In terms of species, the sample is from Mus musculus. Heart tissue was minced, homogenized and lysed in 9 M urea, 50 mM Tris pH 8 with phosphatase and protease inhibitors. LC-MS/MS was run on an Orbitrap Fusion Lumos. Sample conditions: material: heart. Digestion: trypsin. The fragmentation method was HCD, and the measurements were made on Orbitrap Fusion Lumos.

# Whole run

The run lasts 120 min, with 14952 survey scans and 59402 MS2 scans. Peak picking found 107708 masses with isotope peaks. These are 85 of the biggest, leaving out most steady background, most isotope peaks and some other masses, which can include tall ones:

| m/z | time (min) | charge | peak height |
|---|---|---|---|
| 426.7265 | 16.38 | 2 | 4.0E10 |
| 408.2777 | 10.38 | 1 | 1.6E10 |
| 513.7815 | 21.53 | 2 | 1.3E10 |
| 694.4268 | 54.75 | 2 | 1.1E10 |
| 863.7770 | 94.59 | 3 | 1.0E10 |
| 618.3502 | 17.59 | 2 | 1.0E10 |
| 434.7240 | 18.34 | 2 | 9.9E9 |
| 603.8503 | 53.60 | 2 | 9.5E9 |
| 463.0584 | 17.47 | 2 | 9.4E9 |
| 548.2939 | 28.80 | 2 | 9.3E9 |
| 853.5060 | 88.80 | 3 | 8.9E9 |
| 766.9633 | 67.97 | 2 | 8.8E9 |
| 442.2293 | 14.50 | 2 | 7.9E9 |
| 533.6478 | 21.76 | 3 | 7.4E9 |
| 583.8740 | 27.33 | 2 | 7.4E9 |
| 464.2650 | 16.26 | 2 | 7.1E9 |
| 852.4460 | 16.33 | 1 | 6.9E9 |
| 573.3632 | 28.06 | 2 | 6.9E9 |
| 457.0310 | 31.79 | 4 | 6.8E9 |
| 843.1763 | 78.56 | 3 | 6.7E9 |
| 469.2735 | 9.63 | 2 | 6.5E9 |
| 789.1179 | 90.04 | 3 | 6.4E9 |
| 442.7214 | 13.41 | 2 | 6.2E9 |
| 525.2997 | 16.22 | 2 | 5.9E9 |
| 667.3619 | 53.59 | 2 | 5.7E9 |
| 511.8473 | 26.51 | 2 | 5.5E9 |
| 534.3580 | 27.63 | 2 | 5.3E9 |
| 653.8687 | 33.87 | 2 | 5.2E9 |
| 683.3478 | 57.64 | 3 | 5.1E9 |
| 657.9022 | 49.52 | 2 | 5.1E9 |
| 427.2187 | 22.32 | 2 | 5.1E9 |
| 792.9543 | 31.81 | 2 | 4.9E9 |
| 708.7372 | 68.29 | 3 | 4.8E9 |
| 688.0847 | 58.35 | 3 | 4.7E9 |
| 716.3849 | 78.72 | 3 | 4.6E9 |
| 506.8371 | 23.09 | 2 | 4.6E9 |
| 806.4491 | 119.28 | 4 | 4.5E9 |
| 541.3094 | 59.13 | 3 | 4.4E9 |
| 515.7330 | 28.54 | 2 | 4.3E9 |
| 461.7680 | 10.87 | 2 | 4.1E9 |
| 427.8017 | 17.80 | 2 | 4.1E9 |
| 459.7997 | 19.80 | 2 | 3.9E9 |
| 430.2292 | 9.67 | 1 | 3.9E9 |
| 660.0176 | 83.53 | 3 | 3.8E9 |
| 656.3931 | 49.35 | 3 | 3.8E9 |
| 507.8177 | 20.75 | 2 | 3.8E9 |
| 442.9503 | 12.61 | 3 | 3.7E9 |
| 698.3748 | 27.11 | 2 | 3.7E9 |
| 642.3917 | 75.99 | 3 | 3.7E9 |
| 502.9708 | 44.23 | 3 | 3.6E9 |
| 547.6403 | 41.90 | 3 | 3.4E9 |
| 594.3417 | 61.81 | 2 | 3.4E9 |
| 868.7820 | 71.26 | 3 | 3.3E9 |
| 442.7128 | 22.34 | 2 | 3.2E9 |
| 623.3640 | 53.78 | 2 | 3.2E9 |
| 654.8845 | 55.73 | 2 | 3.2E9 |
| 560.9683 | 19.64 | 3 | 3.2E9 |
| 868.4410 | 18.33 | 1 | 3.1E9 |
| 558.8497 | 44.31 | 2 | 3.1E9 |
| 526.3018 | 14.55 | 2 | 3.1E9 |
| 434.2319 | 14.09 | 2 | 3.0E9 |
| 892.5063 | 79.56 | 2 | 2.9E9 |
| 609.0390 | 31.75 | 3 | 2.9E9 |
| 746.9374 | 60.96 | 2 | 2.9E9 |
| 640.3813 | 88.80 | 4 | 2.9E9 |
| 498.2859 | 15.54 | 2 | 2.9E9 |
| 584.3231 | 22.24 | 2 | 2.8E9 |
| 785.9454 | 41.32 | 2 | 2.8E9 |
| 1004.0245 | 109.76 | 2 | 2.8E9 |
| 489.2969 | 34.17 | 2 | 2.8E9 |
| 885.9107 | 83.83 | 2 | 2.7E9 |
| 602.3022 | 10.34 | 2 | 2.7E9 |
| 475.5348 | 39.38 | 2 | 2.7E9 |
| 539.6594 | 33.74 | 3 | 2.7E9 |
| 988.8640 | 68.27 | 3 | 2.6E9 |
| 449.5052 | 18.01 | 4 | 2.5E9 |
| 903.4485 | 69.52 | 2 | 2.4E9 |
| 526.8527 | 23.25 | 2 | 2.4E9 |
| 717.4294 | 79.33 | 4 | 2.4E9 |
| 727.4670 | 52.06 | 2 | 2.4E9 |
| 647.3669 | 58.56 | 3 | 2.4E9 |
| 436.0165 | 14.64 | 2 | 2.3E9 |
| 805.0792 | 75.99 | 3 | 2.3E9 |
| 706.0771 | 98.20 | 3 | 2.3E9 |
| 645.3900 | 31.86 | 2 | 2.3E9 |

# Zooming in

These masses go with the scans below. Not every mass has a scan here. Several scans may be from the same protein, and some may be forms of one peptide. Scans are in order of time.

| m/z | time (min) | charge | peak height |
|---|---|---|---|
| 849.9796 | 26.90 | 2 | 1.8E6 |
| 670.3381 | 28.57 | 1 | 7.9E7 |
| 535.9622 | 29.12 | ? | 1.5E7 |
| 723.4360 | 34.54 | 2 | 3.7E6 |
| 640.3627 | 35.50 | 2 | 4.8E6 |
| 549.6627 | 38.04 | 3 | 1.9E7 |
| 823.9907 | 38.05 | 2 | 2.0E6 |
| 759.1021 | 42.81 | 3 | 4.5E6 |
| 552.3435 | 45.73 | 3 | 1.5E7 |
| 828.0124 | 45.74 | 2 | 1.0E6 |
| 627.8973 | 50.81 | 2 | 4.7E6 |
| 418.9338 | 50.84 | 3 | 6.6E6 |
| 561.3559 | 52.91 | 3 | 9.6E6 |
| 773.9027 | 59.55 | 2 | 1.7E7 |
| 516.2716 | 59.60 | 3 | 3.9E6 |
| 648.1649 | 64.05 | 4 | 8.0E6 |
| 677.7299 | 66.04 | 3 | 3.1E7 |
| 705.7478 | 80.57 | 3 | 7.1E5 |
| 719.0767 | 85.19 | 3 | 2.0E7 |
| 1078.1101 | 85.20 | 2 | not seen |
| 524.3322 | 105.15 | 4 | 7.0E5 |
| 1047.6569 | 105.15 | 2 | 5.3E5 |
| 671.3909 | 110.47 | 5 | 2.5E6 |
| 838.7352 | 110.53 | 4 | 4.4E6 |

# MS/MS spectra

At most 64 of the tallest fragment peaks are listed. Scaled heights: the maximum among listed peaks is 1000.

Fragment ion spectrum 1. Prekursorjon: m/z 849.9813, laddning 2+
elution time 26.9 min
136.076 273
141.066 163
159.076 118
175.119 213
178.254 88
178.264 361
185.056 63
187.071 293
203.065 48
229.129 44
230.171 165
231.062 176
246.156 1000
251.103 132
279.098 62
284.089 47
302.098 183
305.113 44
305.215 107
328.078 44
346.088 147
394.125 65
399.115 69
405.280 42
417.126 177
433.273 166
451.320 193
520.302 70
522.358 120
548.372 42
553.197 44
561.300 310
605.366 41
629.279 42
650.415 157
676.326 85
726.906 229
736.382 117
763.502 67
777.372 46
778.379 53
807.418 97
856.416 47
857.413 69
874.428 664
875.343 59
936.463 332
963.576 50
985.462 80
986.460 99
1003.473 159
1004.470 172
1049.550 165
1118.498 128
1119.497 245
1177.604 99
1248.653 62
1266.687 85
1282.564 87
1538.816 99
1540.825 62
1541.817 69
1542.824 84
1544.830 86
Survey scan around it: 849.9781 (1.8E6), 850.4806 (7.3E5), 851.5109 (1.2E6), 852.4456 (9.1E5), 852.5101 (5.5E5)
Peptide call: [TMTpro]-QSSEAEIQAK[TMTpro], high
From: Plectin (Plec, Q9QXS1)
Assignments: 305.215 whole tag, 405.280 a1, 433.273 b1, 451.320 y1, 520.302 b2, 522.358 y2, 650.415 y3, 736.382 b4, 763.502 y4, 807.418 b5, 936.463 b6, 963.576 y6, 1049.550 b7, 1177.604 b8, 1248.653 b9, 1266.687 y9

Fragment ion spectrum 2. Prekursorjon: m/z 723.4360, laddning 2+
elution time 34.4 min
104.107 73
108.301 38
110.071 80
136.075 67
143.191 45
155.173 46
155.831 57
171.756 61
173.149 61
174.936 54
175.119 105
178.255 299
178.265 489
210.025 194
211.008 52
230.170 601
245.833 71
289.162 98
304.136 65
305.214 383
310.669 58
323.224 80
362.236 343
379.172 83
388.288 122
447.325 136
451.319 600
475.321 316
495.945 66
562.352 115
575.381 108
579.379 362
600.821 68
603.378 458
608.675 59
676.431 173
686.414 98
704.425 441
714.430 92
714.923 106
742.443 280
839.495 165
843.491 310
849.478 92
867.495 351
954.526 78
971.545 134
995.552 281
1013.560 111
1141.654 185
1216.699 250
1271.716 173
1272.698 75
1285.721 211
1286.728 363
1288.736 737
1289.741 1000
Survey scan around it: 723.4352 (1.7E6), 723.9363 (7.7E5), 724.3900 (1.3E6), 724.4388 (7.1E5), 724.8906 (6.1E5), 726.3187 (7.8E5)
Peptide call: [TMTpro]-GLQTYQK[TMTpro], high
From: Immunity-related GTPase family M protein 3 (Igtp, Q9DCE9)
Assignments: 136.075 immonium Y, 305.214 whole tag, 362.236 b1, 447.325 a2, 451.319 y1, 475.321 b2, 562.352 y2-NH3, 575.381 a3, 579.379 y2, 603.378 b3, 676.431 a4, 686.414 b4-H2O, 704.425 b4, 714.430 parent-H2O^2, 714.923 parent-NH3^2, 742.443 y3, 839.495 a5, 843.491 y4, 849.478 b5-H2O, 867.495 b5, 954.526 y5-NH3, 971.545 y5, 995.552 b6

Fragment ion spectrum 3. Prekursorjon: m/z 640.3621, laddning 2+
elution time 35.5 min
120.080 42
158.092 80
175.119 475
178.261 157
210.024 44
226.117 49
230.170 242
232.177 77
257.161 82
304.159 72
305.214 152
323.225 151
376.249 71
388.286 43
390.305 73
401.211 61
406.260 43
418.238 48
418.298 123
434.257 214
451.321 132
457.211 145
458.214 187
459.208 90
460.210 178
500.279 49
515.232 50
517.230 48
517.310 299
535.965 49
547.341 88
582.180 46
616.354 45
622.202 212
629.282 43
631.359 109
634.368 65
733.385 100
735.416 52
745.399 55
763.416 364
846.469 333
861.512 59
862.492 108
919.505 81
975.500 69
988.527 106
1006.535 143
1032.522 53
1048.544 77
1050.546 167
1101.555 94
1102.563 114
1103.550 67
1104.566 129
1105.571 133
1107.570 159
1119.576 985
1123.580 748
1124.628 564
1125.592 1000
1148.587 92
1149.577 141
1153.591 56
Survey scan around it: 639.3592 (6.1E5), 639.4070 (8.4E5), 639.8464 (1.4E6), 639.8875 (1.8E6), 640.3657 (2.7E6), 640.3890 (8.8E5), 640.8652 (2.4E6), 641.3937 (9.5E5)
Peptide call: [TMTpro]-ELSEVGSVR, high
From: Plectin (Plec, Q9QXS1)
Assignments: 158.092 y1-NH3, 175.119 y1, 257.161 y2-NH3, 305.214 whole tag, 401.211 y4-NH3, 406.260 a1, 418.238 y4, 434.257 b1, 500.279 y5-NH3, 517.310 y5, 547.341 b2, 631.359 parent-H2O^2, 634.368 b3, 733.385 y7, 745.399 b4-H2O, 763.416 b4, 846.469 y8, 862.492 b5, 919.505 b6, 988.527 b7-H2O, 1006.535 b7

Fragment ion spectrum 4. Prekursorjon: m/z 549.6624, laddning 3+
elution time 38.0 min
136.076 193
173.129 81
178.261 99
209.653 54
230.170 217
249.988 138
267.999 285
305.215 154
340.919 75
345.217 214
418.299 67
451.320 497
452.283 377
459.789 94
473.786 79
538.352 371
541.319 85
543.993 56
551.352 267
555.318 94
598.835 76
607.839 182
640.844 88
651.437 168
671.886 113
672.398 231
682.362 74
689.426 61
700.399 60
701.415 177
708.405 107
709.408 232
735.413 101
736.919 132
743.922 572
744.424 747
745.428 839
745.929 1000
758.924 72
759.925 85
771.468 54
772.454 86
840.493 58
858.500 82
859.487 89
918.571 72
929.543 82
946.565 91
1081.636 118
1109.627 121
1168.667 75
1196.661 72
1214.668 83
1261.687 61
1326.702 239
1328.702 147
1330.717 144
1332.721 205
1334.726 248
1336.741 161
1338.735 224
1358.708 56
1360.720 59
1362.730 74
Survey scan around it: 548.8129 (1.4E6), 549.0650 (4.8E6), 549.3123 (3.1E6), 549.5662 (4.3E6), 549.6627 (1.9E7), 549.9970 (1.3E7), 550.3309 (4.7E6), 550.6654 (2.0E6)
Peptide call: [TMTpro]-LRDVSAYSK[TMTpro], high
From: Plectin (Plec, Q9QXS1)
Assignments: 136.076 immonium Y, 305.215 whole tag, 345.217 b3^2, 418.299 b1, 451.320 y1, 473.786 b6^2, 538.352 y2, 555.318 b7^2, 598.835 b8^2, 672.398 b3-NH3, 689.426 b3, 701.415 y3, 771.468 b4-NH3, 772.454 y4, 858.500 b5-NH3, 859.487 y5, 918.571 a6, 929.543 b6-NH3, 946.565 b6, 1081.636 a7, 1109.627 b7, 1168.667 a8, 1196.661 b8

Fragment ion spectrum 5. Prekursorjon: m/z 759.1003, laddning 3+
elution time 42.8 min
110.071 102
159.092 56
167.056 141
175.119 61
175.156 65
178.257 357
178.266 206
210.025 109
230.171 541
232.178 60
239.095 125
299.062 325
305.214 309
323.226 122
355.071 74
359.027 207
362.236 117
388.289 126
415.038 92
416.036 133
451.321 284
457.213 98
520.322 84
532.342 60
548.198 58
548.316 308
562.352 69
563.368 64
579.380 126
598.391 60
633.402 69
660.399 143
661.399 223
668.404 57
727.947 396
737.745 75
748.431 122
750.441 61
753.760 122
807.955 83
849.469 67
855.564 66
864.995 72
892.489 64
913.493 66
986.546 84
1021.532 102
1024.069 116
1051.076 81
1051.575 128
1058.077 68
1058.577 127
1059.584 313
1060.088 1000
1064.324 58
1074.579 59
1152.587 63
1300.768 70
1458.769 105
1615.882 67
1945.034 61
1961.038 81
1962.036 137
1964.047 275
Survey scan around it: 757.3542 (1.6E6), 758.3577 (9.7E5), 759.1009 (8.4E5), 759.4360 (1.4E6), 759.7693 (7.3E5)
Peptide call: [TMTpro]-GWISGSEENK[TMTpro]QK[TMTpro], high
From: Myoferlin (Myof, Q69ZN7)
Assignments: 159.092 immonium W, 305.214 whole tag, 362.236 b1, 451.321 y1, 520.322 a2, 548.316 b2, 562.352 y2-NH3, 563.368 y4^2, 579.380 y2, 633.402 a3, 661.399 b3, 748.431 b4, 807.955 y9^2, 892.489 b6, 1021.532 b7

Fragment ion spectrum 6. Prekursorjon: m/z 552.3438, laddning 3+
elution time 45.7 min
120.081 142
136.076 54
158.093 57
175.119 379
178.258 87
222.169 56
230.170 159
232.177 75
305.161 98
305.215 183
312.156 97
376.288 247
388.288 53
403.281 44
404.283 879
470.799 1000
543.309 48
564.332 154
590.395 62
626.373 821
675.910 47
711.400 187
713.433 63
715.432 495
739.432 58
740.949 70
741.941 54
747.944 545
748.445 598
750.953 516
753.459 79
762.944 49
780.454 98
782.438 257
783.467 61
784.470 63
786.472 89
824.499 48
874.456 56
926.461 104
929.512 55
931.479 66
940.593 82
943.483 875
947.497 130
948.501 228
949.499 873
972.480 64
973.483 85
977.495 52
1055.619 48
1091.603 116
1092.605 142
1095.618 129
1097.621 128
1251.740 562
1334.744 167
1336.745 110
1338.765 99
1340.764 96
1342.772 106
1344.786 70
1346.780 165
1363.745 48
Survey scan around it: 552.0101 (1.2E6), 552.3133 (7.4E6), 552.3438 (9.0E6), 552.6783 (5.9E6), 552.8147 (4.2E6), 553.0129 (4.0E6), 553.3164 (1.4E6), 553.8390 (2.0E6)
Peptide call: [TMTpro]-VPVDVAYK[TMTpro]R, high
From: Plectin (Plec, Q9QXS1)
Assignments: 136.076 immonium Y, 158.093 y1-NH3, 175.119 y1, 305.215 whole tag, 312.156 int PVD, 376.288 a1, 404.283 b1, 470.799 y5^2, 590.395 y2-NH3, 626.373 y8^2, 715.432 b4, 740.949 b8^2, 753.459 y3-NH3, 824.499 y4-NH3, 940.593 y5, 1055.619 y6, 1251.740 y8
Probably co-isolated: [TMTpro]-STAFAFR, charge 2, m/z 552.31; its peaks: 564.332 b3, 711.400 b4, 782.438 b5, 929.512 b6

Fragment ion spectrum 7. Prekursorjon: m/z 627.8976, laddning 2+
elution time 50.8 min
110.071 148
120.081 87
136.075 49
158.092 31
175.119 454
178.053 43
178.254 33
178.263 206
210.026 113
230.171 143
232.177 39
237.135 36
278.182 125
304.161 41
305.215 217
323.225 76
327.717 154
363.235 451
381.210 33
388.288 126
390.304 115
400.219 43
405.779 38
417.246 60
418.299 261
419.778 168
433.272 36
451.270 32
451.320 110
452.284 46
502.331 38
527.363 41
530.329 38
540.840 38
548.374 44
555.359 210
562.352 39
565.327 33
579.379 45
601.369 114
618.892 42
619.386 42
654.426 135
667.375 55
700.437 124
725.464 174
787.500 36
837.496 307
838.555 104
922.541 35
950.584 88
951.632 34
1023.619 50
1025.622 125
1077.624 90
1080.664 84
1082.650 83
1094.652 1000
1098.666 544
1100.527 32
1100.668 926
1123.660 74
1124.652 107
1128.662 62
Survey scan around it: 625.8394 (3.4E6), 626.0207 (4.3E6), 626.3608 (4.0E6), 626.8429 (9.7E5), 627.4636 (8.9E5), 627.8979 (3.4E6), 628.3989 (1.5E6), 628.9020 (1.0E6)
Peptide call: [TMTpro]-LHVAILER, high
From: Plectin (Plec, Q9QXS1)
Assignments: 110.071 immonium H, 158.092 y1-NH3, 175.119 y1, 304.161 y2, 305.215 whole tag, 363.235 b4^2, 390.304 a1, 400.219 y3-NH3, 417.246 y3, 418.299 b1, 419.778 b5^2, 527.363 a2, 530.329 y4, 540.840 b7^2, 555.359 b2, 601.369 y5, 618.892 parent-H2O^2, 619.386 parent-NH3^2, 654.426 b3, 700.437 y6, 725.464 b4, 837.496 y7, 838.555 b5, 951.632 b6

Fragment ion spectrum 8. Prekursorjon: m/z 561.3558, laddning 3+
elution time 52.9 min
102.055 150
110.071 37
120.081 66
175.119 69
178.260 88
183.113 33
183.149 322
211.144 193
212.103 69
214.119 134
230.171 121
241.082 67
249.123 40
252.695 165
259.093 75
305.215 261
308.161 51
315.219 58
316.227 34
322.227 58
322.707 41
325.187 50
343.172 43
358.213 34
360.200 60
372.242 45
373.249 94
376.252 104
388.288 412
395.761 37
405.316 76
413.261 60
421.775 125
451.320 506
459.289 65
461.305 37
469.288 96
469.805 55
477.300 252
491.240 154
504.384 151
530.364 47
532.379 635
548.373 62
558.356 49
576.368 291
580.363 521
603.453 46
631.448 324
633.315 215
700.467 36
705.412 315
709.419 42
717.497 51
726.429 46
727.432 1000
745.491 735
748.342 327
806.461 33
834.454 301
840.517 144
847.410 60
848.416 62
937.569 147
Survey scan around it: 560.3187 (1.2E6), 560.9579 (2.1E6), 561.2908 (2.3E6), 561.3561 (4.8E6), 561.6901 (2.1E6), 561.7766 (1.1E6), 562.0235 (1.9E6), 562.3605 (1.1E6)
Peptide call: K[TMTpro]VVNPLFEK[TMTpro], fairly high
From: Large ribosomal subunit protein eL8 (Rpl7a, P12970)
Assignments: 102.055 immonium E, 120.081 immonium F, 183.149 int PL-CO, 211.144 int PL, 212.103 int NP, 214.119 int VN, 305.215 whole tag, 316.227 b3^2, 325.187 int NPL, 358.213 int PLF, 373.249 b4^2, 405.316 a1, 413.261 b5-NH3^2, 421.775 b5^2, 451.320 y1, 469.288 y5^2, 469.805 b6-NH3^2, 504.384 a2, 532.379 b2, 580.363 y2, 603.453 a3, 631.448 b3, 709.419 y3-H2O, 717.497 a4, 727.432 y3, 745.491 b4, 840.517 y4, 937.569 y5

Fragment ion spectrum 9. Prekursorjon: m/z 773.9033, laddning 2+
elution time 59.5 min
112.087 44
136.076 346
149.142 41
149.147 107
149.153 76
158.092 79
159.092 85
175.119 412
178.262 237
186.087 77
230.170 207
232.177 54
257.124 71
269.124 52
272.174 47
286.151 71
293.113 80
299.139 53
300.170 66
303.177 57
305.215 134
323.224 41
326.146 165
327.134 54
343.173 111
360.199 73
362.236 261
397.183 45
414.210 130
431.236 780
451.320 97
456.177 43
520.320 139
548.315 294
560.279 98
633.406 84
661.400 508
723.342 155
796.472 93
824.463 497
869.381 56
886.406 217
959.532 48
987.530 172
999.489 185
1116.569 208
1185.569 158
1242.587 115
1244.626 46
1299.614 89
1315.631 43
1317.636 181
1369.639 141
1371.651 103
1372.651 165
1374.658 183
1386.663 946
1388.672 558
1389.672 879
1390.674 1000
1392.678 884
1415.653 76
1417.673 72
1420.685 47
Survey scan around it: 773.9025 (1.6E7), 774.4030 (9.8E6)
Peptide call: [TMTpro]-GWLYYEAGQR, high
From: Plectin (Plec, Q9QXS1)
Assignments: 112.087 immonium R-NH3, 136.076 immonium Y, 158.092 y1-NH3, 159.092 immonium W, 175.119 y1, 186.087 int GQ, 257.124 int AGQ, 272.174 int WL-CO, 286.151 y2-NH3, 293.113 int YE, 299.139 int YY-CO, 300.170 int WL, 303.177 y2, 305.215 whole tag, 327.134 int YY, 343.173 y3-NH3, 360.199 y3, 362.236 b1, 414.210 y4-NH3, 431.236 y4, 456.177 int YYE, 520.320 a2, 548.315 b2, 560.279 y5, 633.406 a3, 661.400 b3, 723.342 y6, 796.472 a4, 824.463 b4, 869.381 y7-NH3, 886.406 y7, 959.532 a5, 987.530 b5, 999.489 y8, 1116.569 b6, 1185.569 y9, 1244.626 b8

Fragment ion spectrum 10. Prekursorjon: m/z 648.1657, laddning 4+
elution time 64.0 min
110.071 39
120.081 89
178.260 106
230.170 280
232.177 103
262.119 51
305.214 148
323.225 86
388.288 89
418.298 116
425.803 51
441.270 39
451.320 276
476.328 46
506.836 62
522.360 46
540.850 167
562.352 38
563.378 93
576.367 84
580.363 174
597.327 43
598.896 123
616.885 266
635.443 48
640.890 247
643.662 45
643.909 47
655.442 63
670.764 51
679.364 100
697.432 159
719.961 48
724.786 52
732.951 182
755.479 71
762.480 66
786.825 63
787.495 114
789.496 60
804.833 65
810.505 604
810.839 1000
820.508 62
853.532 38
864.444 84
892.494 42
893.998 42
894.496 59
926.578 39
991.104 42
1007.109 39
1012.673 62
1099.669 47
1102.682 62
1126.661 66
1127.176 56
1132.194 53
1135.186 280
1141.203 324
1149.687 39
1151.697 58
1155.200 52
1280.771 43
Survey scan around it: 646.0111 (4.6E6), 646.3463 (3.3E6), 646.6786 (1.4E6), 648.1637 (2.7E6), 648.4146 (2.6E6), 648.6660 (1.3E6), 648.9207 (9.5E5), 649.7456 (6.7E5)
Peptide call: [TMTpro]-LK[TMTpro]TEAEIALK[TMTpro]EK[TMTpro], high
From: Plectin (Plec, Q9QXS1)
Assignments: 305.214 whole tag, 418.298 b1, 425.803 b2^2, 451.320 y1, 476.328 b3^2, 506.836 y3^2, 540.850 b4^2, 562.352 y2-H2O, 563.378 y4^2, 576.367 b5^2, 580.363 y2, 598.896 y5^2, 640.890 b6^2, 643.662 parent-H2O^4, 643.909 parent-NH3^4, 655.442 y6^2, 670.764 b10^3, 697.432 b7^2, 719.961 y7^2, 724.786 y11^3, 732.951 b8^2, 755.479 y8^2, 789.496 b9^2, 1012.673 y3, 1280.771 b6

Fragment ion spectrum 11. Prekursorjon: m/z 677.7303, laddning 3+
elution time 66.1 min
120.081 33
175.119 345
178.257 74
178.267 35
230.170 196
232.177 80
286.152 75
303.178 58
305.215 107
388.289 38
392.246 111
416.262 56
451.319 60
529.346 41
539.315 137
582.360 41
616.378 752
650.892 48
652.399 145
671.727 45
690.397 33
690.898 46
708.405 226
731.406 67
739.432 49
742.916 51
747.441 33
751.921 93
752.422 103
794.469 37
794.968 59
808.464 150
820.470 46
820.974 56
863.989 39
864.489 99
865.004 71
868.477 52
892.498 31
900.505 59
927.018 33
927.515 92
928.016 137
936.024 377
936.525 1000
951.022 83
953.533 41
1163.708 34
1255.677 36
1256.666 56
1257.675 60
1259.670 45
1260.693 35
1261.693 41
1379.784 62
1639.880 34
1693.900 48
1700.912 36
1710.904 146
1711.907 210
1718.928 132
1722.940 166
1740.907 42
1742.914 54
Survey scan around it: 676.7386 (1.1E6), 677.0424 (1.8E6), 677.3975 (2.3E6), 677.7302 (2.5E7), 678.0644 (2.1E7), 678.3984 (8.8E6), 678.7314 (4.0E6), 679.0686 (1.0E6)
Peptide call: [TMTpro]-SFLSEK[TMTpro]DSLLQR, high
From: Plectin (Plec, Q9QXS1)
Assignments: 120.081 immonium F, 175.119 y1, 286.152 y2-NH3, 303.178 y2, 305.215 whole tag, 392.246 b1, 416.262 y3, 529.346 y4, 539.315 b2, 582.360 y7^2, 616.378 y5, 650.892 b6^2, 652.399 b3, 671.727 parent-H2O^3, 690.397 y9^2, 690.898 y9^2 M+1, 708.405 b7^2, 731.406 y6, 739.432 b4, 742.916 b8-H2O^2, 751.921 b8^2, 752.422 b8^2 M+1, 808.464 b9^2, 820.470 y11^2, 820.974 y11^2 M+1, 865.004 b10^2, 868.477 b5, 1163.708 y7, 1379.784 y9

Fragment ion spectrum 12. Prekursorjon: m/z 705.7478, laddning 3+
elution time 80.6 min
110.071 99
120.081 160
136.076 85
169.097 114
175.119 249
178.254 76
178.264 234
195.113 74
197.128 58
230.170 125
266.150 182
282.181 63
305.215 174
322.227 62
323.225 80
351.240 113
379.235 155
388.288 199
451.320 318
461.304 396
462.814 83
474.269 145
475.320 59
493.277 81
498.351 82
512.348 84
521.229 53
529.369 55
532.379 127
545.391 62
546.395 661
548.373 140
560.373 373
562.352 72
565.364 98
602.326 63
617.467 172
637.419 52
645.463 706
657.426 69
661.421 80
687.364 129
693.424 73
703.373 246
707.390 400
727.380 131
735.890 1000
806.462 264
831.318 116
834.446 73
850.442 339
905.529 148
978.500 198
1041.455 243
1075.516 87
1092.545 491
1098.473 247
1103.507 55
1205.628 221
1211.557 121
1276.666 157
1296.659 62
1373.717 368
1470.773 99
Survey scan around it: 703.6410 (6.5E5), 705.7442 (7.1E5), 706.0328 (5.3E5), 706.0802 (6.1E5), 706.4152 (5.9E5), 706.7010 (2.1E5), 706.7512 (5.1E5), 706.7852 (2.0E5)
Peptide call: LK[TMTpro]VPPAINQFTQALDR, high
From: Large ribosomal subunit protein eL8 (Rpl7a, P12970)
Assignments: 120.081 immonium F, 169.097 int PA, 175.119 y1, 195.113 int PP, 197.128 int VP, 266.150 int PPA, 282.181 int PAI, 305.215 whole tag, 379.235 int PPAI, 474.269 y4, 493.277 int PPAIN, 512.348 b7^2, 529.369 b2-NH3, 532.379 int K[TMTpro]V, 546.395 b2, 602.326 y5, 617.467 a3, 645.463 b3, 687.364 y12^2, 703.373 y6, 727.380 y13-NH3^2, 735.890 y13^2, 850.442 y7, 978.500 y8, 1075.516 y9-NH3, 1092.545 y9, 1205.628 y10, 1276.666 y11, 1373.717 y12, 1470.773 y13

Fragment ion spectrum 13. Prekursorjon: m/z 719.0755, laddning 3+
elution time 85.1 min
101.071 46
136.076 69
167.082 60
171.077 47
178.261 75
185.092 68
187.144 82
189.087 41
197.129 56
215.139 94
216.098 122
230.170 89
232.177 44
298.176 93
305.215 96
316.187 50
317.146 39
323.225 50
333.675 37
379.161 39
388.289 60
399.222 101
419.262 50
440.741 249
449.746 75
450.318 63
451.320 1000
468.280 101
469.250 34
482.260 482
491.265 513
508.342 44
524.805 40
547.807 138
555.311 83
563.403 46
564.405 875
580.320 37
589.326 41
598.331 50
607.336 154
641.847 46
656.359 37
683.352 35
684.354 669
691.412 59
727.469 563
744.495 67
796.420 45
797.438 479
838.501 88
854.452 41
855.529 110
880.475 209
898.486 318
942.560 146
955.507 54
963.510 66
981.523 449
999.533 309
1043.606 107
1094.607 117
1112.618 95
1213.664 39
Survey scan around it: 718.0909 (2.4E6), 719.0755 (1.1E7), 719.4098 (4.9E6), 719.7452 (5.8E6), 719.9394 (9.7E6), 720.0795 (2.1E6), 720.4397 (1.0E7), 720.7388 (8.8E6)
Peptide call: [TMTpro]-YSELTTLTSQYIK[TMTpro], high
From: Plectin (Plec, Q9QXS1)
Assignments: 101.071 immonium Q, 136.076 immonium Y, 171.077 int TS-H2O, 187.144 int LT-CO, 189.087 int TS, 197.129 int LT-H2O, 215.139 int LT, 216.098 int SQ, 298.176 int LTT-H2O, 305.215 whole tag, 316.187 int LTT, 317.146 int TSQ, 379.161 int SQY, 451.320 y1, 468.280 b1, 555.311 b2, 564.405 y2, 656.359 a3, 684.354 b3, 727.469 y3, 797.438 b4, 838.501 y4-NH3, 855.529 y4, 880.475 b5-H2O, 898.486 b5, 942.560 y5, 981.523 b6-H2O, 999.533 b6, 1043.606 y6, 1094.607 b7-H2O, 1112.618 b7, 1213.664 b8

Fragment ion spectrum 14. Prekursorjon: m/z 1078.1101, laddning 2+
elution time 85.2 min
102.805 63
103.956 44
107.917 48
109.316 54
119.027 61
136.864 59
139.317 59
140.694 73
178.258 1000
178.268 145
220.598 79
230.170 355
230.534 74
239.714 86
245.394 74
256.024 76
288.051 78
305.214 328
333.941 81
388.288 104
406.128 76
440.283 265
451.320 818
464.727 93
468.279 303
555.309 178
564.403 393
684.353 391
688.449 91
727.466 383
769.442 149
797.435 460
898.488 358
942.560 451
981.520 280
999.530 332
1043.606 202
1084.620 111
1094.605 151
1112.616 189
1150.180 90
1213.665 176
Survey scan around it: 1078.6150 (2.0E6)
The same neutral mass as scan 13, at another charge and at about the same time. Recurring here: scan 13's b6, b7, b8, y1, y2, y3, y5 and y6.
Peptide call: [TMTpro]-YSELTTLTSQYIK[TMTpro], high
From: Plectin (Plec, Q9QXS1)
Assignments: 305.214 whole tag, 440.283 a1, 451.320 y1, 468.279 b1, 555.309 b2, 564.403 y2, 684.353 b3, 727.466 y3, 769.442 a4, 797.435 b4, 898.488 b5, 942.560 y5, 981.520 b6-H2O, 999.530 b6, 1043.606 y6, 1084.620 a7, 1094.605 b7-H2O, 1112.616 b7, 1213.665 b8

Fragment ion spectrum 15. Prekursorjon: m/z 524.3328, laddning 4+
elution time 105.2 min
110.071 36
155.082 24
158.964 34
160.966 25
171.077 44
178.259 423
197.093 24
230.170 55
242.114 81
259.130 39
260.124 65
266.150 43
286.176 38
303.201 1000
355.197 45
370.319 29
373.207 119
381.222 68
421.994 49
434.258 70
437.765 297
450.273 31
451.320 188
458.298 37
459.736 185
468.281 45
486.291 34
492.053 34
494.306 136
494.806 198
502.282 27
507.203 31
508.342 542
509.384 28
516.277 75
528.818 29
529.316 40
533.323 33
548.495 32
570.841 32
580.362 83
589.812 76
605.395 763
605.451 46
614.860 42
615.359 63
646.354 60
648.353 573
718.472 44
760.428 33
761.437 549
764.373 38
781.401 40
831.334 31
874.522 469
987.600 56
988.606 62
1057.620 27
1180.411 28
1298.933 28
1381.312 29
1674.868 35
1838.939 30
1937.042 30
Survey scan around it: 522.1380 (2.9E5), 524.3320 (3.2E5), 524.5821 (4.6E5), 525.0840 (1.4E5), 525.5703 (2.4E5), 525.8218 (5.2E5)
Peptide call: [TMTpro]-EVVEILSHK[TMTpro]K[TMTpro], high
From: Delphilin (Grid2ip, Q0QWG9)
Assignments: 110.071 immonium H, 434.258 b1, 451.320 y1, 533.323 b2, 761.437 b4, 874.522 b5, 987.600 b6, 988.606 b6 M+1

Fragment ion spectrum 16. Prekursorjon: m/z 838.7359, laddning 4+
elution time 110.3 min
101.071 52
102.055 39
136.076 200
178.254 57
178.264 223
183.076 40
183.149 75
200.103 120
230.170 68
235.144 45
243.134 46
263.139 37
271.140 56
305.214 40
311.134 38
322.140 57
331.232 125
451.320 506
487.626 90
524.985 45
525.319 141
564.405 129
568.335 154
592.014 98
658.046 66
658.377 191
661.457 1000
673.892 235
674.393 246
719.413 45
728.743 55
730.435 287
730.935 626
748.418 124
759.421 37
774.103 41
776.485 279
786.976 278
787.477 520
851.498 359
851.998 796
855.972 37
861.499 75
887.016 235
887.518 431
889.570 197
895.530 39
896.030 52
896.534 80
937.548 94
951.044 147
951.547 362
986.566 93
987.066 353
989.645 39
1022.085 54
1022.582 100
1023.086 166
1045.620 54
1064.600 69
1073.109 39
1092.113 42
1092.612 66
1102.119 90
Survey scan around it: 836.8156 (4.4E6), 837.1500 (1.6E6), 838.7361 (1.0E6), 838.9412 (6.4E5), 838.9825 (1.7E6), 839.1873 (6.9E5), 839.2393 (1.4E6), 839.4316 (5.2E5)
Peptide call: [TMTpro]-GIIRPGTAFELLEAQAATGYVIDPIK[TMTpro], high
From: Plectin (Plec, Q9QXS1)
Assignments: 101.071 immonium Q, 102.055 immonium E, 136.076 immonium Y, 200.103 int AQ, 235.144 int YV-CO, 243.134 int EL, 263.139 int YV, 271.140 int AQA, 305.214 whole tag, 322.140 int TGY, 331.232 y3^2, 451.320 y1, 564.405 y2, 661.457 y3, 673.892 b10^2, 674.393 b10^2 M+1, 730.435 b11^2, 776.485 y4, 786.976 b12^2, 787.477 b12^2 M+1, 851.498 b13^2, 887.016 b14^2, 887.518 b14^2 M+1, 889.570 y5, 951.044 b15^2, 986.566 b16^2, 1022.085 b17^2, 1022.582 b17^2 M+1, 1023.086 b17^2 M+2, 1092.113 b19-H2O^2, 1092.612 b19-NH3^2

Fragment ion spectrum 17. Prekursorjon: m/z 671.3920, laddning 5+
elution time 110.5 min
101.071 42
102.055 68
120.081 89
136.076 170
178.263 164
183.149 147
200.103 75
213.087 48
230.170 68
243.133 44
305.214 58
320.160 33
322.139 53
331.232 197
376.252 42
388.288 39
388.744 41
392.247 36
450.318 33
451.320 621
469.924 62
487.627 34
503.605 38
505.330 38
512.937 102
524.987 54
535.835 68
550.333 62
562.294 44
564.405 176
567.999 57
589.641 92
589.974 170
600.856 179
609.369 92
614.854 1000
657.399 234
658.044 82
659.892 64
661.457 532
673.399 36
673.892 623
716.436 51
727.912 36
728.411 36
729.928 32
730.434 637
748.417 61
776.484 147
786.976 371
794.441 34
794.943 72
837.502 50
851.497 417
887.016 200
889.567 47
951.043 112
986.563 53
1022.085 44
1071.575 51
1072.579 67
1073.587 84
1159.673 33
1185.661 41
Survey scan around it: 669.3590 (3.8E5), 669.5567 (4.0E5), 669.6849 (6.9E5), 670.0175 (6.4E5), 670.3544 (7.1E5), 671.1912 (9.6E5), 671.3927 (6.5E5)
Peptide call: [TMTpro]-GIIRPGTAFELLEAQAATGYVIDPIK[TMTpro] selected as M+1, high
From: Plectin (Plec, Q9QXS1)
Assignments: 101.071 immonium Q, 102.055 immonium E, 120.081 immonium F, 136.076 immonium Y, 200.103 int AQ, 213.087 int DP, 243.133 int EL, 305.214 whole tag, 320.160 int TAF, 322.139 int TGY, 331.232 y3^2, 388.744 y4^2, 451.320 y1, 535.835 b8^2, 564.405 y2, 600.856 b9-NH3^2, 609.369 b9^2, 661.457 y3, 673.892 b10^2, 730.434 b11^2, 776.484 y4, 786.976 b12^2, 851.497 b13^2, 887.016 b14^2, 889.567 y5, 951.043 b15^2, 986.563 b16^2, 1022.085 b17^2

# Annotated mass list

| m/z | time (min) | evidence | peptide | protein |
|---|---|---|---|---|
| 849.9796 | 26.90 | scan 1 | [TMTpro]-QSSEAEIQAK[TMTpro] | Plec |
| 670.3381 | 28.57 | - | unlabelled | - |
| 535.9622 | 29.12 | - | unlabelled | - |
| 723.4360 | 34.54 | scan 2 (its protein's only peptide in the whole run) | [TMTpro]-GLQTYQK[TMTpro] | Igtp (rests on one peptide) |
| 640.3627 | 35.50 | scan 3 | [TMTpro]-ELSEVGSVR | Plec |
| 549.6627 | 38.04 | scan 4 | [TMTpro]-LRDVSAYSK[TMTpro] | Plec |
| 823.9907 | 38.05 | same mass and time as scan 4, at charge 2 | [TMTpro]-LRDVSAYSK[TMTpro] | Plec |
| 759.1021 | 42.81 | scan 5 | [TMTpro]-GWISGSEENK[TMTpro]QK[TMTpro] | Myof |
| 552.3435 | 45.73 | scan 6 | [TMTpro]-VPVDVAYK[TMTpro]R | Plec |
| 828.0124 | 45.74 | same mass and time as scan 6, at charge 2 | [TMTpro]-VPVDVAYK[TMTpro]R | Plec |
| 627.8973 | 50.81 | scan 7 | [TMTpro]-LHVAILER | Plec |
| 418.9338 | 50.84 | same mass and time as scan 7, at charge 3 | [TMTpro]-LHVAILER | Plec |
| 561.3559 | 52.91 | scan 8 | K[TMTpro]VVNPLFEK[TMTpro] | Rpl7a |
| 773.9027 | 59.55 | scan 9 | [TMTpro]-GWLYYEAGQR | Plec |
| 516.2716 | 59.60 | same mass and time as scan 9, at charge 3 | [TMTpro]-GWLYYEAGQR | Plec |
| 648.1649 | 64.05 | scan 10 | [TMTpro]-LK[TMTpro]TEAEIALK[TMTpro]EK[TMTpro] | Plec |
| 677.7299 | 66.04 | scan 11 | [TMTpro]-SFLSEK[TMTpro]DSLLQR | Plec |
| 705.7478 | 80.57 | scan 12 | LK[TMTpro]VPPAINQFTQALDR | Rpl7a |
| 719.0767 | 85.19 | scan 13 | [TMTpro]-YSELTTLTSQYIK[TMTpro] | Plec |
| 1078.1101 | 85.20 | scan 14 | [TMTpro]-YSELTTLTSQYIK[TMTpro] | Plec |
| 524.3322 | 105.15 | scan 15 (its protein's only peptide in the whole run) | [TMTpro]-EVVEILSHK[TMTpro]K[TMTpro] | Grid2ip (rests on one peptide) |
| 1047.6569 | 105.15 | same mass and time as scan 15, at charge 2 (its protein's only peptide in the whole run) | [TMTpro]-EVVEILSHK[TMTpro]K[TMTpro] | Grid2ip (rests on one peptide) |
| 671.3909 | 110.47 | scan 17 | [TMTpro]-GIIRPGTAFELLEAQAATGYVIDPIK[TMTpro] selected as M+1 | Plec |
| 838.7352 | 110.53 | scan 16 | [TMTpro]-GIIRPGTAFELLEAQAATGYVIDPIK[TMTpro] | Plec |

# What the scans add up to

- Scans 1, 3, 4, 6, 7, 9, 10, 11, 13, 14, 16 and 17: 10 peptides of Plectin (Plec, Q9QXS1). These scans cover residues 521-528, 1468-1480, 1572-1581, 1993-2004, 2639-2650, 2968-2976, 3484-3492, 4100-4125, 4521-4530 and 4569-4577 of its 4691 residues.
- Scans 8 and 12: 2 peptides of Large ribosomal subunit protein eL8 (Rpl7a, P12970). These scans cover residues 26-34 and 74-89 of its 266 residues.